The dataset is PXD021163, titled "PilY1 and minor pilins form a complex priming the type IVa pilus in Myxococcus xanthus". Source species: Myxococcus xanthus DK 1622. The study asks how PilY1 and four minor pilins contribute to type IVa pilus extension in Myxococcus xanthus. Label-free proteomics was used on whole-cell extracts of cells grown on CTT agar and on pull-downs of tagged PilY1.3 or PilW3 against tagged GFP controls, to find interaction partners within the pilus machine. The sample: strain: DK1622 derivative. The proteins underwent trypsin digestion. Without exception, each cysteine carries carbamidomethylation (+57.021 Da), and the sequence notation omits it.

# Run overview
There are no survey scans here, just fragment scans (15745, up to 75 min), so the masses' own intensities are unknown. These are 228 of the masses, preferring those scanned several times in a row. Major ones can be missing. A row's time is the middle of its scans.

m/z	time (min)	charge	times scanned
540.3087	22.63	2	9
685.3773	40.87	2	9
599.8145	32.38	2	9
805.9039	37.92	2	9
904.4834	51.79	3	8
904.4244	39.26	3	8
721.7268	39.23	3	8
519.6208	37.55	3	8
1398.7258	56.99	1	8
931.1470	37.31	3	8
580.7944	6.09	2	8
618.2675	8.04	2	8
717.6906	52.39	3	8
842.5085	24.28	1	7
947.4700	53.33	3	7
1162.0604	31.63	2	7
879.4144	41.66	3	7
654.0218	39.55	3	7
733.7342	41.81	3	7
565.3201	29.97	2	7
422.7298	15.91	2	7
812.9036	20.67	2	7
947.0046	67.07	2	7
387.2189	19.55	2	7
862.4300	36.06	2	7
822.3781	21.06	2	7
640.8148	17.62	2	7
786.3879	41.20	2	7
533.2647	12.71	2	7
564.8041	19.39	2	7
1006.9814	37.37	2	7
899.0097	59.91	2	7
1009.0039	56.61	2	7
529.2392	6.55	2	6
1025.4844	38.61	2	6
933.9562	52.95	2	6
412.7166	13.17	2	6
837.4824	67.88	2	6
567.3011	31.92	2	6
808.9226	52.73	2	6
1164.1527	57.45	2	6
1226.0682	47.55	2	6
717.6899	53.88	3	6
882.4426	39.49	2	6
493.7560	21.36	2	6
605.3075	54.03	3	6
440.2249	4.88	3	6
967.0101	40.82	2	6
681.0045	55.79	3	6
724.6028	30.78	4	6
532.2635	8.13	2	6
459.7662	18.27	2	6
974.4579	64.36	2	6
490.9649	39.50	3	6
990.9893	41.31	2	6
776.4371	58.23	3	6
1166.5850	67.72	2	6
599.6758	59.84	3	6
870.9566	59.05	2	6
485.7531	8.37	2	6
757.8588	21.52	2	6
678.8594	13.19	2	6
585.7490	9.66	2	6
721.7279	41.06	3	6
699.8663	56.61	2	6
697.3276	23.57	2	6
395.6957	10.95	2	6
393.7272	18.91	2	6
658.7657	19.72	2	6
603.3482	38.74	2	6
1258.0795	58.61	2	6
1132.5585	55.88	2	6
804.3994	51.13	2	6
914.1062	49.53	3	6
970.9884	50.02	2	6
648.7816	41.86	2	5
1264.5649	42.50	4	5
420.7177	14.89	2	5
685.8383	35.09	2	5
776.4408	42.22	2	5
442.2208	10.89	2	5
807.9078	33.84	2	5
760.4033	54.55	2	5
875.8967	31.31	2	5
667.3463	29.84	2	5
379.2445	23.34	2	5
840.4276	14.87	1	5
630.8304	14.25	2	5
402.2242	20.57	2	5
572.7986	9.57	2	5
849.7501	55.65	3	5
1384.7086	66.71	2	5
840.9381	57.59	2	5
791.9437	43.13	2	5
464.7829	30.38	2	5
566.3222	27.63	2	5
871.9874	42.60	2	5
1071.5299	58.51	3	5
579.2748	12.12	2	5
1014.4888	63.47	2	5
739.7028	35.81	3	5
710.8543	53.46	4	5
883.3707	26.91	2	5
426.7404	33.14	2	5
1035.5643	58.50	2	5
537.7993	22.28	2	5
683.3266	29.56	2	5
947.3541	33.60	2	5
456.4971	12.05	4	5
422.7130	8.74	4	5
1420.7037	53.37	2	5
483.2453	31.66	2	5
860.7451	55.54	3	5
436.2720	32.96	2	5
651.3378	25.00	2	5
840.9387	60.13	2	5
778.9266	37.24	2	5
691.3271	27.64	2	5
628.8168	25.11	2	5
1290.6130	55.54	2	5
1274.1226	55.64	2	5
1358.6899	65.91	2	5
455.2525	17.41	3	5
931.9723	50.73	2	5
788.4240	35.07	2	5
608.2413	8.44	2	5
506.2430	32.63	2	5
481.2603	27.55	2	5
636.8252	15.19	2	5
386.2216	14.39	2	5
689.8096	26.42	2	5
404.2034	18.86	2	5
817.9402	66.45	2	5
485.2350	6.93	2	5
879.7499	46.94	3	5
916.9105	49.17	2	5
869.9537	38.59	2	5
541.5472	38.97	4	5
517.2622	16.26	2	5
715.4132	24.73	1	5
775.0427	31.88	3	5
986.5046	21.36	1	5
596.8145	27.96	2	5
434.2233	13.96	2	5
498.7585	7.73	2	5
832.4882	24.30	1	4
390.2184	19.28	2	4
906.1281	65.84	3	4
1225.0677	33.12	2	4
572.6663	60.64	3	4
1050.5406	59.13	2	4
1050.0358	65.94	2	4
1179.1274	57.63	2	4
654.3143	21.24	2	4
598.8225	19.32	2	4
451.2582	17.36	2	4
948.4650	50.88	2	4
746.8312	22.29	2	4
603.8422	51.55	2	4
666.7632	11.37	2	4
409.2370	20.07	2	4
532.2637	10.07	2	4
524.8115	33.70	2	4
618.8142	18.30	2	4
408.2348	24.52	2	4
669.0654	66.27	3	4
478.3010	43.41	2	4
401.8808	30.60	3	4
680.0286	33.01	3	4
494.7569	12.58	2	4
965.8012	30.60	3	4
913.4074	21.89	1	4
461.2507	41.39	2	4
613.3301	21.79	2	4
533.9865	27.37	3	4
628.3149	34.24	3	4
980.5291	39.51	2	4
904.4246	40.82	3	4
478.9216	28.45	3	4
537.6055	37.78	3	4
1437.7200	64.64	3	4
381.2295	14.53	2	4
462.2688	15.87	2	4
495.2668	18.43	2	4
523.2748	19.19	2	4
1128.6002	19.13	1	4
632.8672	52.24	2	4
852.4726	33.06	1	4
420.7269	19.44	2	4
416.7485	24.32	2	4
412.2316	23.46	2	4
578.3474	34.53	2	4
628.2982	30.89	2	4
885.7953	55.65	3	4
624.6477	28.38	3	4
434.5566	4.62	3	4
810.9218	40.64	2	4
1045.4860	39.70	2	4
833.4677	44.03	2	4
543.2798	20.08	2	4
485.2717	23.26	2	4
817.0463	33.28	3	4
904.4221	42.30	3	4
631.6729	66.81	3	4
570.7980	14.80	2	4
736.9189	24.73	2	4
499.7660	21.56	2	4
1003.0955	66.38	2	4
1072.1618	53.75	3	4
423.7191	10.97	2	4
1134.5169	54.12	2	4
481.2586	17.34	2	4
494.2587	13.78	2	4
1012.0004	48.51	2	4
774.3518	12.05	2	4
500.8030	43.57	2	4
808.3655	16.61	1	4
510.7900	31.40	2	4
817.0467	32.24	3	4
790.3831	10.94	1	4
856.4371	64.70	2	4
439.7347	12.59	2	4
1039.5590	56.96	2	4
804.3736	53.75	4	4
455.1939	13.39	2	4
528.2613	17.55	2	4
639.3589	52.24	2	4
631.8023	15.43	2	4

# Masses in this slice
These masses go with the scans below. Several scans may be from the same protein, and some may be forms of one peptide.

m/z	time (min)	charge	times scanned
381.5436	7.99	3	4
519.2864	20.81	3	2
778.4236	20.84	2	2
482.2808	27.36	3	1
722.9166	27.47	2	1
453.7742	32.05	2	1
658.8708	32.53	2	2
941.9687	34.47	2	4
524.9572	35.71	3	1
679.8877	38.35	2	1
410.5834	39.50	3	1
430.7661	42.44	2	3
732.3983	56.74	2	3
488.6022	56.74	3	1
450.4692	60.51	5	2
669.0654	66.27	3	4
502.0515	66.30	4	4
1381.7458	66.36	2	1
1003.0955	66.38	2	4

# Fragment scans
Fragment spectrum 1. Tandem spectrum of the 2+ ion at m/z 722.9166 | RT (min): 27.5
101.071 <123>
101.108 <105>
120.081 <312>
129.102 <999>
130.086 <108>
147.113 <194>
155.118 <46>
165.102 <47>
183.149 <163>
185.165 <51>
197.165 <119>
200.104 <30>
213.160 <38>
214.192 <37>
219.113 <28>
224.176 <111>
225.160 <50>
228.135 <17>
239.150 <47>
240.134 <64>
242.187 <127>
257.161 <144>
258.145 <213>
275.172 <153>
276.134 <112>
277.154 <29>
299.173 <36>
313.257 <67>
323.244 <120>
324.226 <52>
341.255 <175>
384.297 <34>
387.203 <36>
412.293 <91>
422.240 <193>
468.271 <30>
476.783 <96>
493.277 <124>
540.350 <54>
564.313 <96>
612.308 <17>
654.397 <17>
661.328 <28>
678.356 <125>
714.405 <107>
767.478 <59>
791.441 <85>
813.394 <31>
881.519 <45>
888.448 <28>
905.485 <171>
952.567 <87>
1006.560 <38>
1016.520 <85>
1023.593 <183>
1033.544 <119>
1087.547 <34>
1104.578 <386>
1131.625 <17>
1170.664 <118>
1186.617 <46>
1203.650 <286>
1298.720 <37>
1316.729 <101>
Interpreted peaks:
147.113 → y1
275.172 → y2
422.240 → y3
493.277 → y4
564.313 → y5
678.356 → y6
791.441 → y7
905.485 → y8
1033.544 → y9
1104.578 → y10
1203.650 → y11
1316.729 → y12
242.187 → b2
341.255 → b3
412.293 → b4
540.350 → b5
654.397 → b6
767.478 → b7
881.519 → b8
952.567 → b9
476.783 → b9^2+
1023.593 → b10
1170.664 → b11
1298.720 → b12
129.102 → y1-H2O
130.086 → y1-NH3
257.161 → y2-H2O
258.145 → y2-NH3
661.328 → y6-NH3
1016.520 → y9-NH3
1087.547 → y10-NH3
1186.617 → y11-NH3
224.176 → b2-H2O
225.160 → b2-NH3
323.244 → b3-H2O
324.226 → b3-NH3
468.271 → b9-NH3^2+
1006.560 → b10-NH3
101.108 → a1
214.192 → a2
313.257 → a3
384.297 → a4
714.405 → p-NH3^2+
185.165 → internal-LV-CO
200.104 → internal-AQ
213.160 → internal-LV
219.113 → internal-AF
228.135 → internal-NL
276.134 → internal-FQ
299.173 → internal-VAQ
101.071 → Q immonium
120.081 → F immonium
Possible identities:
- KLVAQNLNAAFQK: 99%

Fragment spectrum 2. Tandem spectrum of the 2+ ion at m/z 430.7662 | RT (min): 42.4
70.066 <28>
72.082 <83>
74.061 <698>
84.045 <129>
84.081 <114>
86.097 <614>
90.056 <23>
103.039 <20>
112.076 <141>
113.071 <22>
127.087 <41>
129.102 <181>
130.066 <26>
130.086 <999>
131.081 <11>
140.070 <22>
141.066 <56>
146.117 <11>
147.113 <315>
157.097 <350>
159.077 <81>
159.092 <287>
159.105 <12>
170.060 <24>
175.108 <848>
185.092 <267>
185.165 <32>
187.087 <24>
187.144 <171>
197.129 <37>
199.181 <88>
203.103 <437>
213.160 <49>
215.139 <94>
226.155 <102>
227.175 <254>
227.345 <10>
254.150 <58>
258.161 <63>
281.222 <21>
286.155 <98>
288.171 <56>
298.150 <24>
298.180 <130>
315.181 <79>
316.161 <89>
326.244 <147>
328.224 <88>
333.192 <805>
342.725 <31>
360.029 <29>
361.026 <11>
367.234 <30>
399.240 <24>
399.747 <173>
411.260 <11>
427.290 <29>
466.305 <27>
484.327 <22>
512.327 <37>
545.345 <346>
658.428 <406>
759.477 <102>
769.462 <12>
Interpreted peaks:
147.113 → y1
333.192 → y2
545.345 → y4
658.428 → y5
759.477 → y6
203.103 → b2
129.102 → y1-H2O
130.086 → y1-NH3
315.181 → y2-H2O
185.092 → b2-H2O
411.260 → b4-H2O
74.061 → a1
175.108 → a2
185.165 → internal-LV-CO
187.144 → internal-TL-CO
197.129 → internal-TL-H2O
199.181 → internal-LL-CO
213.160 → internal-LV
215.139 → internal-TL
227.175 → internal-LL
258.161 → internal-VW-CO
286.155 → internal-VW
326.244 → internal-LLV
328.224 → internal-TLL
399.240 → internal-LVW
427.290 → internal-TLLV
72.082 → V immonium
84.081 → K-NH3 immonium
86.097 → L/I immonium
159.092 → W immonium
Possible identities:
- TTLLVWK: 99%

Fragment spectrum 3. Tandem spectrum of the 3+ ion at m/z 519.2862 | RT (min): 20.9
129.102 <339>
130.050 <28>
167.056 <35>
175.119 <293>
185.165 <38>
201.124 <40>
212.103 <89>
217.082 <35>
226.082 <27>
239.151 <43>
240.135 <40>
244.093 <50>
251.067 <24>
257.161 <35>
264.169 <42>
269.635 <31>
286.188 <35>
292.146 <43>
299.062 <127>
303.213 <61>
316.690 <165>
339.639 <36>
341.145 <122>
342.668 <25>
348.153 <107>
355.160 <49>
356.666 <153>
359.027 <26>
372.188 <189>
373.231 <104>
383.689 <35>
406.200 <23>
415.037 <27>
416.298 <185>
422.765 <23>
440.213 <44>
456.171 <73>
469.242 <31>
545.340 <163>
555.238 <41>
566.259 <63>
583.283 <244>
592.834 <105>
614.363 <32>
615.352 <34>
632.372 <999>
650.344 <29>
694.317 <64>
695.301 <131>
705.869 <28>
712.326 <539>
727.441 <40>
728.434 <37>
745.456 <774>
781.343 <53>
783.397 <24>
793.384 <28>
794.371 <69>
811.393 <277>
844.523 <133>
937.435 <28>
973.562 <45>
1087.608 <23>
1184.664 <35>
Interpreted peaks:
175.119 → y1
303.213 → y2
416.298 → y3
545.340 → y4
632.372 → y5
316.690 → y5^2+
745.456 → y6
373.231 → y6^2+
844.523 → y7
422.765 → y7^2+
973.562 → y8
1087.608 → y9
1184.664 → y10
592.834 → y10^2+
650.344 → y11^2+
257.161 → b2
372.188 → b3
469.242 → b4
583.283 → b5
292.146 → b5^2+
712.326 → b6
356.666 → b6^2+
811.393 → b7
406.200 → b7^2+
286.188 → y2-NH3
264.169 → y4-H2O^2+
614.363 → y5-H2O
727.441 → y6-H2O
728.434 → y6-NH3
705.869 → y12-NH3^2+
239.151 → b2-H2O
240.135 → b2-NH3
355.160 → b3-NH3
566.259 → b5-NH3
694.317 → b6-H2O
695.301 → b6-NH3
348.153 → b6-NH3^2+
793.384 → b7-H2O
794.371 → b7-NH3
783.397 → a7
201.124 → internal-IS
212.103 → internal-PN
217.082 → internal-SE
244.093 → internal-QD
341.145 → internal-QDP
440.213 → internal-PNEV
456.171 → internal-DPNE
Possible identities:
- KQDPNEVISEIKR: 99%

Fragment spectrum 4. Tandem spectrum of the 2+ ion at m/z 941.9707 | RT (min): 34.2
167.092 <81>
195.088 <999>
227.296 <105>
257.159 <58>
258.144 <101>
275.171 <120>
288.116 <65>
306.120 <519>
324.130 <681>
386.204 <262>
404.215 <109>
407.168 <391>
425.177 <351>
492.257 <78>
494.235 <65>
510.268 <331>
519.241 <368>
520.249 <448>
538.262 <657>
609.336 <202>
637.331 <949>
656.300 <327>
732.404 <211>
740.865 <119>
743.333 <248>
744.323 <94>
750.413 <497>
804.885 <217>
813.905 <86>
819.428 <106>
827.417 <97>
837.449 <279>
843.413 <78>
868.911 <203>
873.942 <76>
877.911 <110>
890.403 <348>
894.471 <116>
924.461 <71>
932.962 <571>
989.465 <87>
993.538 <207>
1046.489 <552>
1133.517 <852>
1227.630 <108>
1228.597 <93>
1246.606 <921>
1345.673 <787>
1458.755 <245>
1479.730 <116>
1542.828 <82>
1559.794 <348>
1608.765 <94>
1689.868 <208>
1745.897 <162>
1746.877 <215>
Interpreted peaks:
275.171 → y2
404.215 → y3
519.241 → y4
656.300 → y5
743.333 → y6
890.403 → y7
989.465 → y8
1046.489 → y9
1133.517 → y10
1246.606 → y11
1345.673 → y12
1458.755 → y13
1559.794 → y14
195.088 → b2
324.130 → b3
425.177 → b4
538.262 → b5
637.331 → b6
750.413 → b7
837.449 → b8
894.471 → b9
993.538 → b10
1227.630 → b12
1479.730 → b14
1608.765 → b15
804.885 → b15^2+
868.911 → b16^2+
257.159 → y2-H2O
258.144 → y2-NH3
386.204 → y3-H2O
1228.597 → y11-H2O
306.120 → b3-H2O
407.168 → b4-H2O
520.249 → b5-H2O
732.404 → b7-H2O
819.428 → b8-H2O
167.092 → a2
510.268 → a5
609.336 → a6
932.962 → p-H2O^2+
Possible identities:
- HGETIVLSGVFSHDEQK: 99%

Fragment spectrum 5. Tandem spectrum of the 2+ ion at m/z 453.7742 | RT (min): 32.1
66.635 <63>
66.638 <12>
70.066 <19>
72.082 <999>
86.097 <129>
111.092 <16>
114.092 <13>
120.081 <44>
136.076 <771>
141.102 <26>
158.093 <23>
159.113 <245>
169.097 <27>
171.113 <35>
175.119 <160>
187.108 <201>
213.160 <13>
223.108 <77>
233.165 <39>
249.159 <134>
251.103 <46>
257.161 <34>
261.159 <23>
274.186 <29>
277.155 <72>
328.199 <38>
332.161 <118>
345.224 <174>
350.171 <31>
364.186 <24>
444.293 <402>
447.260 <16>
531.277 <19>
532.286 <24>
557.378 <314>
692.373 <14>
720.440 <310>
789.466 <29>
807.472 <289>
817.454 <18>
Interpreted peaks:
175.119 → y1
274.186 → y2
345.224 → y3
444.293 → y4
557.378 → y5
720.440 → y6
807.472 → y7
187.108 → b2
350.171 → b3
158.093 → y1-NH3
257.161 → y2-NH3
328.199 → y3-NH3
789.466 → y7-H2O
169.097 → b2-H2O
332.161 → b3-H2O
159.113 → a2
171.113 → internal-VA
213.160 → internal-LV
223.108 → internal-SY-CO
249.159 → internal-YL-CO
251.103 → internal-SY
277.155 → internal-YL
364.186 → internal-SYL
447.260 → internal-YLVA
72.082 → V immonium
86.097 → L/I immonium
136.076 → Y immonium
Possible identities:
- VSYLVAVR: 99%

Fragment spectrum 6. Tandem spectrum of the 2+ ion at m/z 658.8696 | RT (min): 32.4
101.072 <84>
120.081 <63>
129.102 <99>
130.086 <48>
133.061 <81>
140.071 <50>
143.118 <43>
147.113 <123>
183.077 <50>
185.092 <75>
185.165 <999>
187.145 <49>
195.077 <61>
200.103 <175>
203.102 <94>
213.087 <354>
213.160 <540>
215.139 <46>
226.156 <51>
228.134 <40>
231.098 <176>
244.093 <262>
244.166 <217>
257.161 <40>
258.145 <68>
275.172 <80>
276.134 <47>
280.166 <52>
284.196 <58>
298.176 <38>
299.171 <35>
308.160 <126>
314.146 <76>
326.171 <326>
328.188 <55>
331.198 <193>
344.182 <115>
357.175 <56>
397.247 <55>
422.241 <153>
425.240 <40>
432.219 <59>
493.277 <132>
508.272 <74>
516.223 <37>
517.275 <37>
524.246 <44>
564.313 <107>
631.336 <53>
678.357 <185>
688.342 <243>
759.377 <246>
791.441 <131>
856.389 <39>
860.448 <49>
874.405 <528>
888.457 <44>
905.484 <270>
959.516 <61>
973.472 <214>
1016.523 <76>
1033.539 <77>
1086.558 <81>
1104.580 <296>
Compared with scan 1, this peptide measures about 128.09 Da lighter. Shared peaks include scan 1's y3, y4, y5, y6, y7, y8, y9 and y10. Shifted by that mass: that scan's b3 to 213.160 (b2 here), b4 to 284.196 (b3 here).
Interpreted peaks:
147.113 → y1
275.172 → y2
422.241 → y3
493.277 → y4
564.313 → y5
678.357 → y6
791.441 → y7
905.484 → y8
1033.539 → y9
517.275 → y9^2+
1104.580 → y10
213.160 → b2
284.196 → b3
129.102 → y1-H2O
130.086 → y1-NH3
257.161 → y2-H2O
258.145 → y2-NH3
888.457 → y8-NH3
1016.523 → y9-NH3
185.165 → a2
200.103 → internal-AQ
228.134 → internal-NL
276.134 → internal-FQ
299.171 → internal-VAQ
314.146 → internal-AQN
101.072 → Q immonium
120.081 → F immonium
Possible identities:
- LVAQNLNAAFQK: 99%
Likely co-fragmented peptide: ETLVDAGGGWSPK (2+), giving b2 231.098, y2 244.166, y3 331.198, b3 344.182, y7 688.342, y8 759.377, y9 874.405, y10 973.472, y11 1086.558

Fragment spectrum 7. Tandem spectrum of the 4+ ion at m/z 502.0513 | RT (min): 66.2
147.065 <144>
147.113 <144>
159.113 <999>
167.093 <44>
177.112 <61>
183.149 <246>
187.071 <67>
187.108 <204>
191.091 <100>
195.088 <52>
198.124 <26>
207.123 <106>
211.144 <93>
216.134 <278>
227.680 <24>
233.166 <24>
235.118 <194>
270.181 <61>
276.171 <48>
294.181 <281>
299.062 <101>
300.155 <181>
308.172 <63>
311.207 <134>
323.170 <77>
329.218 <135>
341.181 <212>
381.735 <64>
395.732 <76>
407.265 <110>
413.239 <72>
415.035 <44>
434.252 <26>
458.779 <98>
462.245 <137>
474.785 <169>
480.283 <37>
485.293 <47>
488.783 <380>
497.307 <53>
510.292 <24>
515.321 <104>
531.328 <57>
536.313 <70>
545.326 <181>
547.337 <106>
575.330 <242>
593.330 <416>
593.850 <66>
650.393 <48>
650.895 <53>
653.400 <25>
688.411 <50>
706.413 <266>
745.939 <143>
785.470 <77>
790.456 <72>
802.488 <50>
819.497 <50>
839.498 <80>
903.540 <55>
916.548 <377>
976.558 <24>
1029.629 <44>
Interpreted peaks:
147.113 → y1
294.181 → y2
407.265 → y3
536.313 → y4
593.330 → y5
706.413 → y6
819.497 → y7
916.548 → y8
458.779 → y8^2+
1029.629 → y9
745.939 → y14^2+
802.488 → y15^2+
187.108 → b2
515.321 → b5
839.498 → b9
976.558 → b10
488.783 → b10^2+
545.326 → b11^2+
593.850 → b12^2+
650.393 → b13^2+
276.171 → y2-H2O
497.307 → b5-H2O
159.113 → a2
167.093 → internal-GH-CO
183.149 → internal-LP-CO
187.071 → internal-GE
195.088 → internal-GH
198.124 → internal-SK-H2O
211.144 → internal-LP
216.134 → internal-SK
300.155 → internal-IGE
308.172 → internal-LGH
311.207 → internal-SKL-H2O
329.218 → internal-SKL
413.239 → internal-IIGE
462.245 → internal-PGLGH
510.292 → internal-PIIGE
575.330 → internal-PGLGHI
650.895 → b13^2+ iso1
Possible identities:
- SVSKLPGLGHIPIIGELFK: 99%

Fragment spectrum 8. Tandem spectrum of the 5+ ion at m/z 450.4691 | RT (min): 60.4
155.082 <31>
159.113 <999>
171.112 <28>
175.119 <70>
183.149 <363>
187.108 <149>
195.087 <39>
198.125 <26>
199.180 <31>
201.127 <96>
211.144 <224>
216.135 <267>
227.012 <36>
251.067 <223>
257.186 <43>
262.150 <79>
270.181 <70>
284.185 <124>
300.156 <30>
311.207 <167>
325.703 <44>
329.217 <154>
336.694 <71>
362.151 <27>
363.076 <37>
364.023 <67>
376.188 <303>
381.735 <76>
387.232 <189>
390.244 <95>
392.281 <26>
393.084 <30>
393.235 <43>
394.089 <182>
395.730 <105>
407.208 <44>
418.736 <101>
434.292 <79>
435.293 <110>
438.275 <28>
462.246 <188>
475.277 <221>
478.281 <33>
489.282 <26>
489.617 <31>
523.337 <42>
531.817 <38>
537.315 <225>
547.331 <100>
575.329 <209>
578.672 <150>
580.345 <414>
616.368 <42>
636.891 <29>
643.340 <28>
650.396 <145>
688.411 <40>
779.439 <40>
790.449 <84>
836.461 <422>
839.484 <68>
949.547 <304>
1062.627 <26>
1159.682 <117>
Relative to scan 7, this peptide measures about 243.13 Da heavier. Shared peaks include that scan's b2. Shifted by that mass: scan 7's y1 to 390.244 (y3 here), y2 to 537.315 (y4 here), y3 to 650.396 (y5 here), y4 to 779.439 (y6 here), y5 to 836.461 (y7 here).
Interpreted peaks:
175.119 → y1
262.150 → y2
390.244 → y3
537.315 → y4
650.396 → y5
325.703 → y5^2+
779.439 → y6
836.461 → y7
418.736 → y7^2+
949.547 → y8
475.277 → y8^2+
1062.627 → y9
531.817 → y9^2+
1159.682 → y10
580.345 → y10^2+
387.232 → y10^3+
636.891 → y11^2+
489.617 → y13^3+
578.672 → y16^3+
616.368 → y17^3+
187.108 → b2
159.113 → a2
155.082 → internal-PG
171.112 → internal-GL
183.149 → internal-LP-CO
195.087 → internal-GH
198.125 → internal-SK-H2O
211.144 → internal-LP
216.135 → internal-SK
300.156 → internal-IGE
311.207 → internal-SKL-H2O
329.217 → internal-SKL
462.246 → internal-PGLGH
575.329 → internal-PGLGHI
Possible identities:
- SVSKLPGLGHIPIIGELFKSR: 99%

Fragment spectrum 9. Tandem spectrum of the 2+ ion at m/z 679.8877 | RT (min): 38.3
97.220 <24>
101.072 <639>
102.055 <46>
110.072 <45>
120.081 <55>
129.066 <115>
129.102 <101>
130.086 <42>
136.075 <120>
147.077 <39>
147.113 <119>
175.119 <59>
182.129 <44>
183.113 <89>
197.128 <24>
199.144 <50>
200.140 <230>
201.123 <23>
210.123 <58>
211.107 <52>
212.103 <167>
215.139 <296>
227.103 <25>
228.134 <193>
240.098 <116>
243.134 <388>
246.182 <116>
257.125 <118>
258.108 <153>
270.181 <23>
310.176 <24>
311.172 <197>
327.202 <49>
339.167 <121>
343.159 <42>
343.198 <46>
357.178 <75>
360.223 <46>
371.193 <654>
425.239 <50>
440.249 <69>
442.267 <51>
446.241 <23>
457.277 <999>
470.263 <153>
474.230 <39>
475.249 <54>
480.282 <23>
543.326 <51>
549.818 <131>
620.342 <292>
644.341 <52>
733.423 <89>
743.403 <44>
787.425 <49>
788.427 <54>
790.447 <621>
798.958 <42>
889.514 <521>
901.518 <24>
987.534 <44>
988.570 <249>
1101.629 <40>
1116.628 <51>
Interpreted peaks:
147.113 → y1
246.182 → y2
360.223 → y3
457.277 → y4
620.342 → y5
733.423 → y6
790.447 → y7
889.514 → y8
243.134 → b2
371.193 → b3
470.263 → b4
129.102 → y1-H2O
130.086 → y1-NH3
440.249 → y4-NH3
215.139 → a2
343.198 → a3
442.267 → a4
199.144 → internal-VV
200.140 → internal-QV-CO
212.103 → internal-PN
228.134 → internal-QV
240.098 → internal-EQ-H2O
258.108 → internal-EQ
270.181 → internal-VGL
311.172 → internal-PNV
327.202 → internal-QVV
339.167 → internal-EQV-H2O
357.178 → internal-EQV
101.072 → Q immonium
102.055 → E immonium
136.075 → Y immonium
Possible identities:
- IEQVVGLYPNVK: 99%

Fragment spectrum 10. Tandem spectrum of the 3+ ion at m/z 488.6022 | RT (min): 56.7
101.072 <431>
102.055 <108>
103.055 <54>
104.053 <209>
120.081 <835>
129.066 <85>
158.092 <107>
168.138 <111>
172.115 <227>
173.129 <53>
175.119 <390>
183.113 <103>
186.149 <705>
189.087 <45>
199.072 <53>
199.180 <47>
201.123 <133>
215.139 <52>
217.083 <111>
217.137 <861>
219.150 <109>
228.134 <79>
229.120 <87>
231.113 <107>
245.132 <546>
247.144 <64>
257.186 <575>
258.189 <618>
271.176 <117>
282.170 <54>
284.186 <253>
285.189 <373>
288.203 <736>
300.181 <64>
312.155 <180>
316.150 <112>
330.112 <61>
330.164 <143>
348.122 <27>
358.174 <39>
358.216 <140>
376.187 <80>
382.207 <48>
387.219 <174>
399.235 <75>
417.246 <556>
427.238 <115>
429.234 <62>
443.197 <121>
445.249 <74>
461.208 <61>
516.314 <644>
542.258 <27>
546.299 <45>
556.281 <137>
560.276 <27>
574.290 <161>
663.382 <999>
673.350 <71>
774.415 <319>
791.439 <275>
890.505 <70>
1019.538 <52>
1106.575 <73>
Interpreted peaks:
175.119 → y1
288.203 → y2
417.246 → y3
516.314 → y4
663.382 → y5
791.439 → y6
890.505 → y7
1106.575 → y9
245.132 → b2
358.216 → b3
445.249 → b4
574.290 → b5
158.092 → y1-NH3
271.176 → y2-NH3
399.235 → y3-H2O
774.415 → y6-NH3
387.219 → y6-H2O^2+
427.238 → b4-H2O
556.281 → b5-H2O
217.137 → a2
546.299 → a5
173.129 → internal-LS-CO
183.113 → internal-LS-H2O
189.087 → internal-SE-CO
199.072 → internal-SE-H2O
201.123 → internal-LS
217.083 → internal-SE
219.150 → internal-FV-CO
228.134 → internal-VQ
229.120 → internal-EV
247.144 → internal-FV
312.155 → internal-LSE-H2O
316.150 → internal-SEV
330.164 → internal-LSE
358.174 → internal-FVE-H2O
376.187 → internal-FVE
429.234 → internal-LSEV
101.072 → Q immonium
102.055 → E immonium
104.053 → M immonium
120.081 → F immonium
Possible identities:
- MILSEVQFVEIR: 99%

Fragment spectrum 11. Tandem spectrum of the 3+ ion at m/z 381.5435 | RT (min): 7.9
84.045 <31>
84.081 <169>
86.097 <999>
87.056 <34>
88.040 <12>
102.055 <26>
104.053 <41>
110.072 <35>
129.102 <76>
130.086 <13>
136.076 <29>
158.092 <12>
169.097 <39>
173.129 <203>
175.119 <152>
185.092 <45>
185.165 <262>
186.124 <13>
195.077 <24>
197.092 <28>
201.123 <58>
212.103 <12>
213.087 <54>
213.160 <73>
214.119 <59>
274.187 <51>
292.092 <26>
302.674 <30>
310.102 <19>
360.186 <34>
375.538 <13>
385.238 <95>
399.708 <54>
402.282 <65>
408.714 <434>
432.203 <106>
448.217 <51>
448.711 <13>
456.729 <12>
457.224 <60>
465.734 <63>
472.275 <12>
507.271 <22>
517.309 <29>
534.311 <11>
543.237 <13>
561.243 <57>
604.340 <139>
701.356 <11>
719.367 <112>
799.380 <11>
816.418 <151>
Interpreted peaks:
175.119 → y1
274.187 → y2
402.282 → y3
517.309 → y4
604.340 → y5
302.674 → y5^2+
719.367 → y6
360.186 → y6^2+
816.418 → y7
408.714 → y7^2+
465.734 → y8^2+
213.160 → b2
158.092 → y1-NH3
701.356 → y6-H2O
399.708 → y7-H2O^2+
456.729 → y8-H2O^2+
457.224 → y8-NH3^2+
185.165 → a2
375.538 → p-H2O^3+
185.092 → internal-PD-CO
186.124 → internal-VN-CO
212.103 → internal-NP
213.087 → internal-PD
214.119 → internal-VN
543.237 → internal-PDSDK
84.081 → K-NH3 immonium
86.097 → L/I immonium
87.056 → N immonium
88.040 → D immonium
Possible identities:
- IVNPDSDKVR: 99%

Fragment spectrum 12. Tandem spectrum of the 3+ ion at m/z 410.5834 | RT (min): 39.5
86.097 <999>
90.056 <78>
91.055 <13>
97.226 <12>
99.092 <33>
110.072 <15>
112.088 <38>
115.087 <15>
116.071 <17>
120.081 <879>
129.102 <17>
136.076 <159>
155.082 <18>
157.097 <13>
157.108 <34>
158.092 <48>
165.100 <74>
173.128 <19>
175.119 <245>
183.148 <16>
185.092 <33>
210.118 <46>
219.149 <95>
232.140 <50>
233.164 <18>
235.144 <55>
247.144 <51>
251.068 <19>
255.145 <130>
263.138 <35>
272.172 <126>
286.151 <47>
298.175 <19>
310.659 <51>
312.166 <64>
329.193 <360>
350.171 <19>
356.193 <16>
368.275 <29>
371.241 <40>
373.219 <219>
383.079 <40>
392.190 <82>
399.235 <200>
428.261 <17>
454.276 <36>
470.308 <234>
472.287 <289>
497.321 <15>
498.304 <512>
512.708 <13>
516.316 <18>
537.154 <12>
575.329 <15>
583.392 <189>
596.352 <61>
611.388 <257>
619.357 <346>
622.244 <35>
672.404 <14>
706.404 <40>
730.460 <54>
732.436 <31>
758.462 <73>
Interpreted peaks:
175.119 → y1
272.172 → y2
373.219 → y3
472.287 → y4
619.357 → y5
732.436 → y6
286.151 → b2
399.235 → b3
498.304 → b4
611.388 → b5
758.462 → b6
157.108 → y1-H2O
158.092 → y1-NH3
255.145 → y2-NH3
356.193 → y3-NH3
454.276 → y4-H2O
371.241 → a3
470.308 → a4
583.392 → a5
730.460 → a6
219.149 → internal-FV-CO
247.144 → internal-FV
298.175 → internal-VTP
86.097 → L/I immonium
112.088 → R-NH3 immonium
120.081 → F immonium
Possible identities:
- RELVIFVTPR: 99%

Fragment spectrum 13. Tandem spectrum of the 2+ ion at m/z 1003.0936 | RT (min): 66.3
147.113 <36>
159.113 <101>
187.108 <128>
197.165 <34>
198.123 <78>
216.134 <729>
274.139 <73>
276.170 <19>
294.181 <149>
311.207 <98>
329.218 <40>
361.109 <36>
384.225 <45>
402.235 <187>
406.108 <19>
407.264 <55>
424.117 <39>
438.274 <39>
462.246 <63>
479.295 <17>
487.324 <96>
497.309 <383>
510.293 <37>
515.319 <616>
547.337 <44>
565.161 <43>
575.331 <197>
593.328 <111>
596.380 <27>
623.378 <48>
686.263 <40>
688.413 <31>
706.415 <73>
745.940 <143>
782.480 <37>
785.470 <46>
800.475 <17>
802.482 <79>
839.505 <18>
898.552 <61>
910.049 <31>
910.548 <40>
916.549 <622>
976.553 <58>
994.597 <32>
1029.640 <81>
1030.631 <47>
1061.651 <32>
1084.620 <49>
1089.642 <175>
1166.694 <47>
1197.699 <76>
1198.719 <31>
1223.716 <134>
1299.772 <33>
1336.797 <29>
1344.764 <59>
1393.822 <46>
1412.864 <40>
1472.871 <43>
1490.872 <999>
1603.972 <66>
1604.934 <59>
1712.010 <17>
The same neutral mass as scan 7, at another charge and at about the same time. Recurring here: scan 7's y2, y3, y5, y6, y8, y9, y14^2+ and y15^2+.
Interpreted peaks:
147.113 → y1
294.181 → y2
407.264 → y3
593.328 → y5
706.415 → y6
916.549 → y8
1029.640 → y9
1166.694 → y10
1223.716 → y11
1336.797 → y12
1393.822 → y13
1490.872 → y14
745.940 → y14^2+
802.482 → y15^2+
910.049 → y17^2+
187.108 → b2
274.139 → b3
402.235 → b4
515.319 → b5
782.480 → b8
839.505 → b9
976.553 → b10
1089.642 → b11
1299.772 → b13
1412.864 → b14
1712.010 → b17
276.170 → y2-H2O
1472.871 → y14-H2O
384.225 → b4-H2O
497.309 → b5-H2O
159.113 → a2
487.324 → a5
1061.651 → a11
198.123 → internal-SK-H2O
216.134 → internal-SK
311.207 → internal-SKL-H2O
329.218 → internal-SKL
462.246 → internal-PGLGH
510.293 → internal-PIIGE
575.331 → internal-PGLGHI
623.378 → internal-PIIGEL
910.548 → y17^2+ iso1
Possible identities:
- SVSKLPGLGHIPIIGELFK: 99%

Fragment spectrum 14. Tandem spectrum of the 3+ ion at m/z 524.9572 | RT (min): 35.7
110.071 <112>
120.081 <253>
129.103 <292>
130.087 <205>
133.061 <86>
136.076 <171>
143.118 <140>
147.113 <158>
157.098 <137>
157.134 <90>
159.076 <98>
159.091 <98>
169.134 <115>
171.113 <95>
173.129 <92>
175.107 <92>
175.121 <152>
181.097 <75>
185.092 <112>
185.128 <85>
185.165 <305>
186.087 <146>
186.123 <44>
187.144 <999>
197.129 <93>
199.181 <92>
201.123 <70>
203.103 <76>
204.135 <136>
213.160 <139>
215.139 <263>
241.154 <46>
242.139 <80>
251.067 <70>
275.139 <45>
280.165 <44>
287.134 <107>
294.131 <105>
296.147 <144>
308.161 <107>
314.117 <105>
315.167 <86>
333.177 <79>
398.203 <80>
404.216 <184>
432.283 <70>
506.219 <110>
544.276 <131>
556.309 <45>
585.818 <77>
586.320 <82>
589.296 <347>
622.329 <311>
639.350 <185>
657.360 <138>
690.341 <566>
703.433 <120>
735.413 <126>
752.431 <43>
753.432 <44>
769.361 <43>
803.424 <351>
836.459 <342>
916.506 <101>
Interpreted peaks:
147.113 → y1
204.135 → y2
333.177 → y3
404.216 → y4
589.296 → y6
690.341 → y7
803.424 → y8
916.506 → y9
215.139 → b2
544.276 → b6
657.360 → b7
129.103 → y1-H2O
130.087 → y1-NH3
186.123 → y2-H2O
315.167 → y3-H2O
197.129 → b2-H2O
398.203 → b5-H2O
639.350 → b7-H2O
752.431 → b8-H2O
187.144 → a2
143.118 → internal-LG-CO
159.076 → internal-TG
171.113 → internal-LG
186.087 → internal-GQ
287.134 → internal-TGQ
Possible identities:
- TLGSGQLLITGQAEGK: 99%

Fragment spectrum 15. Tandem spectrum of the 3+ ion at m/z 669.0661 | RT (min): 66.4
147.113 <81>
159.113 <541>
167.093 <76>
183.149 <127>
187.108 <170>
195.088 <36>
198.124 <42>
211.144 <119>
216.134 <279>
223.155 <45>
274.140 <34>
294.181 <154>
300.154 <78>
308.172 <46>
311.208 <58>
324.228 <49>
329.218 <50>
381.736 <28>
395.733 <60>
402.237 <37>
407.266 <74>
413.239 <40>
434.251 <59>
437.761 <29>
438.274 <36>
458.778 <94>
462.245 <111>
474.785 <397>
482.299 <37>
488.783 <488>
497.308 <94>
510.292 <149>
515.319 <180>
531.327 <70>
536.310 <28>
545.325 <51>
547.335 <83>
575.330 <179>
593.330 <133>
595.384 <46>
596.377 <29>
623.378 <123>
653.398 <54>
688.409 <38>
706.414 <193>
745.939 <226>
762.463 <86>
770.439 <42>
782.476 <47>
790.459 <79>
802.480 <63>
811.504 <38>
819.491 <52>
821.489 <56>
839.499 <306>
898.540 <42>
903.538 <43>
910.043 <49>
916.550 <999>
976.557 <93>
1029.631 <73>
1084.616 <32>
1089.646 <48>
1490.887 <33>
Same neutral mass as scan 7, at another charge and at about the same time. Recurring here: that scan's y5, y6, y7, y8, y8^2+, y9, y14^2+ and y15^2+.
Interpreted peaks:
147.113 → y1
294.181 → y2
407.266 → y3
536.310 → y4
593.330 → y5
706.414 → y6
819.491 → y7
916.550 → y8
458.778 → y8^2+
1029.631 → y9
745.939 → y14^2+
802.480 → y15^2+
910.043 → y17^2+
187.108 → b2
274.140 → b3
402.237 → b4
515.319 → b5
782.476 → b8
839.499 → b9
976.557 → b10
488.783 → b10^2+
1089.646 → b11
545.325 → b11^2+
688.409 → y6-H2O
898.540 → y8-H2O
497.308 → b5-H2O
821.489 → b9-H2O
159.113 → a2
811.504 → a9
167.093 → internal-GH-CO
183.149 → internal-LP-CO
195.088 → internal-GH
198.124 → internal-SK-H2O
211.144 → internal-LP
216.134 → internal-SK
300.154 → internal-IGE
308.172 → internal-LGH
311.208 → internal-SKL-H2O
324.228 → internal-IPI
329.218 → internal-SKL
413.239 → internal-IIGE
462.245 → internal-PGLGH
510.292 → internal-PIIGE
575.330 → internal-PGLGHI
623.378 → internal-PIIGEL
Possible identities:
- SVSKLPGLGHIPIIGELFK: 99%

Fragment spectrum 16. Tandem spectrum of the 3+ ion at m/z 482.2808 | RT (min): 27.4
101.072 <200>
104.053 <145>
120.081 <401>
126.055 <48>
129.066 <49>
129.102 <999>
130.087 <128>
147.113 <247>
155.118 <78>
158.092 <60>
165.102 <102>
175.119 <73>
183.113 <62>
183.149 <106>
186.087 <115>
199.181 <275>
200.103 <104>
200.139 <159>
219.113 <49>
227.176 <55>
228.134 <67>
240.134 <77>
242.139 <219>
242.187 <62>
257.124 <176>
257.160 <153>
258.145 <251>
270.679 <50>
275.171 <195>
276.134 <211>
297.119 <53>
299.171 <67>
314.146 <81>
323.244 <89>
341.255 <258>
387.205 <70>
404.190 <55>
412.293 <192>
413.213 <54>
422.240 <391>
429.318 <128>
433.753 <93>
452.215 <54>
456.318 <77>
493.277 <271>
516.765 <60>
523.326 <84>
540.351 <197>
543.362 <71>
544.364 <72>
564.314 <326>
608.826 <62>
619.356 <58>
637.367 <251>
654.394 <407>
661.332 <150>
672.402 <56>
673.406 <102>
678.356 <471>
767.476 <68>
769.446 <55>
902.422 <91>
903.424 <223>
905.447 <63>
The same neutral mass as scan 1, in a different charge state and at about the same time. The peaks in common include that scan's b6, b7, y1, y2, y3, y4, y5 and y6.
Interpreted peaks:
147.113 → y1
275.171 → y2
422.240 → y3
493.277 → y4
564.314 → y5
678.356 → y6
242.187 → b2
341.255 → b3
412.293 → b4
540.351 → b5
270.679 → b5^2+
654.394 → b6
767.476 → b7
129.102 → y1-H2O
130.087 → y1-NH3
257.160 → y2-H2O
258.145 → y2-NH3
661.332 → y6-NH3
323.244 → b3-H2O
523.326 → b5-NH3
637.367 → b6-NH3
158.092 → internal-NA-CO
186.087 → internal-NA
200.103 → internal-AQ
200.139 → internal-NL-CO
219.113 → internal-AF
228.134 → internal-NL
257.124 → internal-NAA
276.134 → internal-FQ
299.171 → internal-VAQ
314.146 → internal-AQN
404.190 → internal-NAAF
413.213 → internal-VAQN
101.072 → Q immonium
120.081 → F immonium
Possible identities:
- KLVAQNLNAAFQK: 99%

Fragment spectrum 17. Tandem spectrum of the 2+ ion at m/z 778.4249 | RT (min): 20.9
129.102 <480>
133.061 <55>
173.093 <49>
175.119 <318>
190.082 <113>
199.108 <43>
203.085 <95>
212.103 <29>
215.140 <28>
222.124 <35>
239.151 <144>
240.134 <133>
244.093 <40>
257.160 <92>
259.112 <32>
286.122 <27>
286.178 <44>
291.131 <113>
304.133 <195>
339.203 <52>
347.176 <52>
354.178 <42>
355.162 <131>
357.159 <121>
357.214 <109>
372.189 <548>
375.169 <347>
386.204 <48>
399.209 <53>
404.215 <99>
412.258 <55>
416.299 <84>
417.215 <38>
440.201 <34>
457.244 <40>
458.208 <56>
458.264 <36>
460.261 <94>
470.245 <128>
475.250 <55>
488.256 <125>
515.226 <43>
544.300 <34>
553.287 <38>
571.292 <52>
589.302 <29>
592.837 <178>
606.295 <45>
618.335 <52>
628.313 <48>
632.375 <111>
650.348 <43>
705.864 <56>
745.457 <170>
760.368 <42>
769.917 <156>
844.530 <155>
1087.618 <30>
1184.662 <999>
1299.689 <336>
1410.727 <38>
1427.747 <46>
The same neutral mass as scan 3, in a different charge state and at about the same time. Shared peaks include that scan's y3, y5, y6, y7, y9, y10, y10^2+ and y11^2+.
Interpreted peaks:
175.119 → y1
416.299 → y3
632.375 → y5
745.457 → y6
844.530 → y7
1087.618 → y9
1184.662 → y10
592.837 → y10^2+
1299.689 → y11
650.348 → y11^2+
1427.747 → y12
257.160 → b2
372.189 → b3
1410.727 → y12-NH3
705.864 → y12-NH3^2+
239.151 → b2-H2O
240.134 → b2-NH3
354.178 → b3-H2O
355.162 → b3-NH3
769.917 → p-NH3^2+
212.103 → internal-PN
244.093 → internal-QD
458.264 → internal-SEIK
Possible identities:
- KQDPNEVISEIKR: 99%

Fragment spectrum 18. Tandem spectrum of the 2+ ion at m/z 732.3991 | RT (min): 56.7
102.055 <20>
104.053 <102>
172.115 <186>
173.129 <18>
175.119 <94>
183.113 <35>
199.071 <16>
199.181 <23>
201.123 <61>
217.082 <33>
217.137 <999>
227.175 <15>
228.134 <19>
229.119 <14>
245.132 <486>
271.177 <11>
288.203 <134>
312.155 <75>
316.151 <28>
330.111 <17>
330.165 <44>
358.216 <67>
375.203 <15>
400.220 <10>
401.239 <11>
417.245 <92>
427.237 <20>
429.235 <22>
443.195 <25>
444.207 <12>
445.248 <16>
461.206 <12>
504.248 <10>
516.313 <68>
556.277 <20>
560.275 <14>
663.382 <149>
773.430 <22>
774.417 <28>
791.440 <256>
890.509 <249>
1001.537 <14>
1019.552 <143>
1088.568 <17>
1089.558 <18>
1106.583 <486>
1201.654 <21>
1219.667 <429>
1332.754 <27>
The same neutral mass as scan 10, in a different charge state and at about the same time. The peaks in common include scan 10's y1, y2, y3, y4, y5, y6, y7 and y9.
Interpreted peaks:
175.119 → y1
288.203 → y2
417.245 → y3
516.313 → y4
663.382 → y5
791.440 → y6
890.509 → y7
1019.552 → y8
1106.583 → y9
1219.667 → y10
1332.754 → y11
245.132 → b2
358.216 → b3
445.248 → b4
271.177 → y2-NH3
400.220 → y3-NH3
773.430 → y6-H2O
774.417 → y6-NH3
1001.537 → y8-H2O
1088.568 → y9-H2O
1089.558 → y9-NH3
1201.654 → y10-H2O
427.237 → b4-H2O
556.277 → b5-H2O
217.137 → a2
173.129 → internal-LS-CO
183.113 → internal-LS-H2O
199.071 → internal-SE-H2O
199.181 → internal-IL-CO
201.123 → internal-LS
217.082 → internal-SE
227.175 → internal-IL
228.134 → internal-VQ
229.119 → internal-EV
312.155 → internal-LSE-H2O
316.151 → internal-SEV
330.165 → internal-LSE
375.203 → internal-VQF
429.235 → internal-LSEV
444.207 → internal-SEVQ
504.248 → internal-EVQF
102.055 → E immonium
104.053 → M immonium
Possible identities:
- MILSEVQFVEIR: 99%

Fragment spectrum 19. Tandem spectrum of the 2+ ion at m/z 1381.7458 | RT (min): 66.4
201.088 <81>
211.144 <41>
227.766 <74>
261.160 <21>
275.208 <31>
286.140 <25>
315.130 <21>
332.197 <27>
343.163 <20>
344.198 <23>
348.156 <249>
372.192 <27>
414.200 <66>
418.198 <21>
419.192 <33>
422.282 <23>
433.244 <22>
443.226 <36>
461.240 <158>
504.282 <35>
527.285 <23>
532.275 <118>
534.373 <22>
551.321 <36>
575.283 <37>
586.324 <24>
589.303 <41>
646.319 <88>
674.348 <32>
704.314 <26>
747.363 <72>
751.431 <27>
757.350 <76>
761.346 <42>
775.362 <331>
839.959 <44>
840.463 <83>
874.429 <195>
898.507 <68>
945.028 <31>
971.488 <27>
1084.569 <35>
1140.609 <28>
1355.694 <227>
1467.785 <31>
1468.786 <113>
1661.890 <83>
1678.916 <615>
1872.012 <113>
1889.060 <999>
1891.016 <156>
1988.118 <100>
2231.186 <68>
Interpreted peaks:
275.208 → y2
422.282 → y3
551.321 → y4
751.431 → y6
898.507 → y7
1140.609 → y9
1355.694 → y11
1468.786 → y12
1678.916 → y14
839.959 → y14^2+
1889.060 → y16
945.028 → y16^2+
1988.118 → y17
2231.186 → y20
201.088 → b2
348.156 → b3
461.240 → b4
532.275 → b5
589.303 → b6
646.319 → b7
775.362 → b8
874.429 → b9
971.488 → b10
1084.569 → b11
1661.890 → y14-NH3
1872.012 → y16-NH3
443.226 → b4-H2O
757.350 → b8-H2O
433.244 → a4
504.282 → a5
747.363 → a8
211.144 → internal-PI
261.160 → internal-FL
286.140 → internal-GEV
315.130 → internal-AGGE
332.197 → internal-FLA
343.163 → internal-GGEV
840.463 → y14^2+ iso1
Possible identities:
- AEFLAGGEVPIPLITNNQFTVEFKK: 99%

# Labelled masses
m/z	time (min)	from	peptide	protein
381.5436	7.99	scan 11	IVNPDSDKVR	Protein transporter, outer bacterial membrane secretin (Secretin) family (Q1D7R4)
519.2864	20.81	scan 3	KQDPNEVISEIKR	Protein transporter, outer bacterial membrane secretin (Secretin) family (Q1D7R4)
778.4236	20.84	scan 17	KQDPNEVISEIKR	Protein transporter, outer bacterial membrane secretin (Secretin) family (Q1D7R4)
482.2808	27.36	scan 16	KLVAQNLNAAFQK	Protein transporter, outer bacterial membrane secretin (Secretin) family (Q1D7R4)
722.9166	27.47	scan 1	KLVAQNLNAAFQK	Protein transporter, outer bacterial membrane secretin (Secretin) family (Q1D7R4)
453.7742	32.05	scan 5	VSYLVAVR	Protein transporter, outer bacterial membrane secretin (Secretin) family (Q1D7R4)
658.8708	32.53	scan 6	LVAQNLNAAFQK	Protein transporter, outer bacterial membrane secretin (Secretin) family (Q1D7R4)
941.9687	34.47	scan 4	HGETIVLSGVFSHDEQK	Protein transporter, outer bacterial membrane secretin (Secretin) family (Q1D7R4)
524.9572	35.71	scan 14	TLGSGQLLITGQAEGK	Protein transporter, outer bacterial membrane secretin (Secretin) family (Q1D7R4)
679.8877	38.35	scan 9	IEQVVGLYPNVK	Protein transporter, outer bacterial membrane secretin (Secretin) family (Q1D7R4)
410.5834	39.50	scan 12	RELVIFVTPR	Protein transporter, outer bacterial membrane secretin (Secretin) family (Q1D7R4)
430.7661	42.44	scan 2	TTLLVWK	Protein transporter, outer bacterial membrane secretin (Secretin) family (Q1D7R4)
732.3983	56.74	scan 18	MILSEVQFVEIR	Protein transporter, outer bacterial membrane secretin (Secretin) family (Q1D7R4)
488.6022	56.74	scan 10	MILSEVQFVEIR	Protein transporter, outer bacterial membrane secretin (Secretin) family (Q1D7R4)
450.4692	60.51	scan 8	SVSKLPGLGHIPIIGELFKSR	Protein transporter, outer bacterial membrane secretin (Secretin) family (Q1D7R4)
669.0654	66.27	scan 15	SVSKLPGLGHIPIIGELFK	Protein transporter, outer bacterial membrane secretin (Secretin) family (Q1D7R4)
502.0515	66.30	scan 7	SVSKLPGLGHIPIIGELFK	Protein transporter, outer bacterial membrane secretin (Secretin) family (Q1D7R4)
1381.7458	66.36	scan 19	AEFLAGGEVPIPLITNNQFTVEFKK	Protein transporter, outer bacterial membrane secretin (Secretin) family (Q1D7R4)
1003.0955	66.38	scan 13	SVSKLPGLGHIPIIGELFK	Protein transporter, outer bacterial membrane secretin (Secretin) family (Q1D7R4)

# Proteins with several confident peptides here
- Scans 1, 2, 3, 4, 5, 6, 7, 8, 9, 10, 11, 12, 13, 14, 15, 16, 17, 18 and 19: 14 peptides of Protein transporter, outer bacterial membrane secretin (Secretin) family (MXAN_3106, Q1D7R4). These scans cover residues 61-83, 89-109, 141-152, 163-175, 227-238, 314-338, 396-433 and 440-459 of its 482 residues.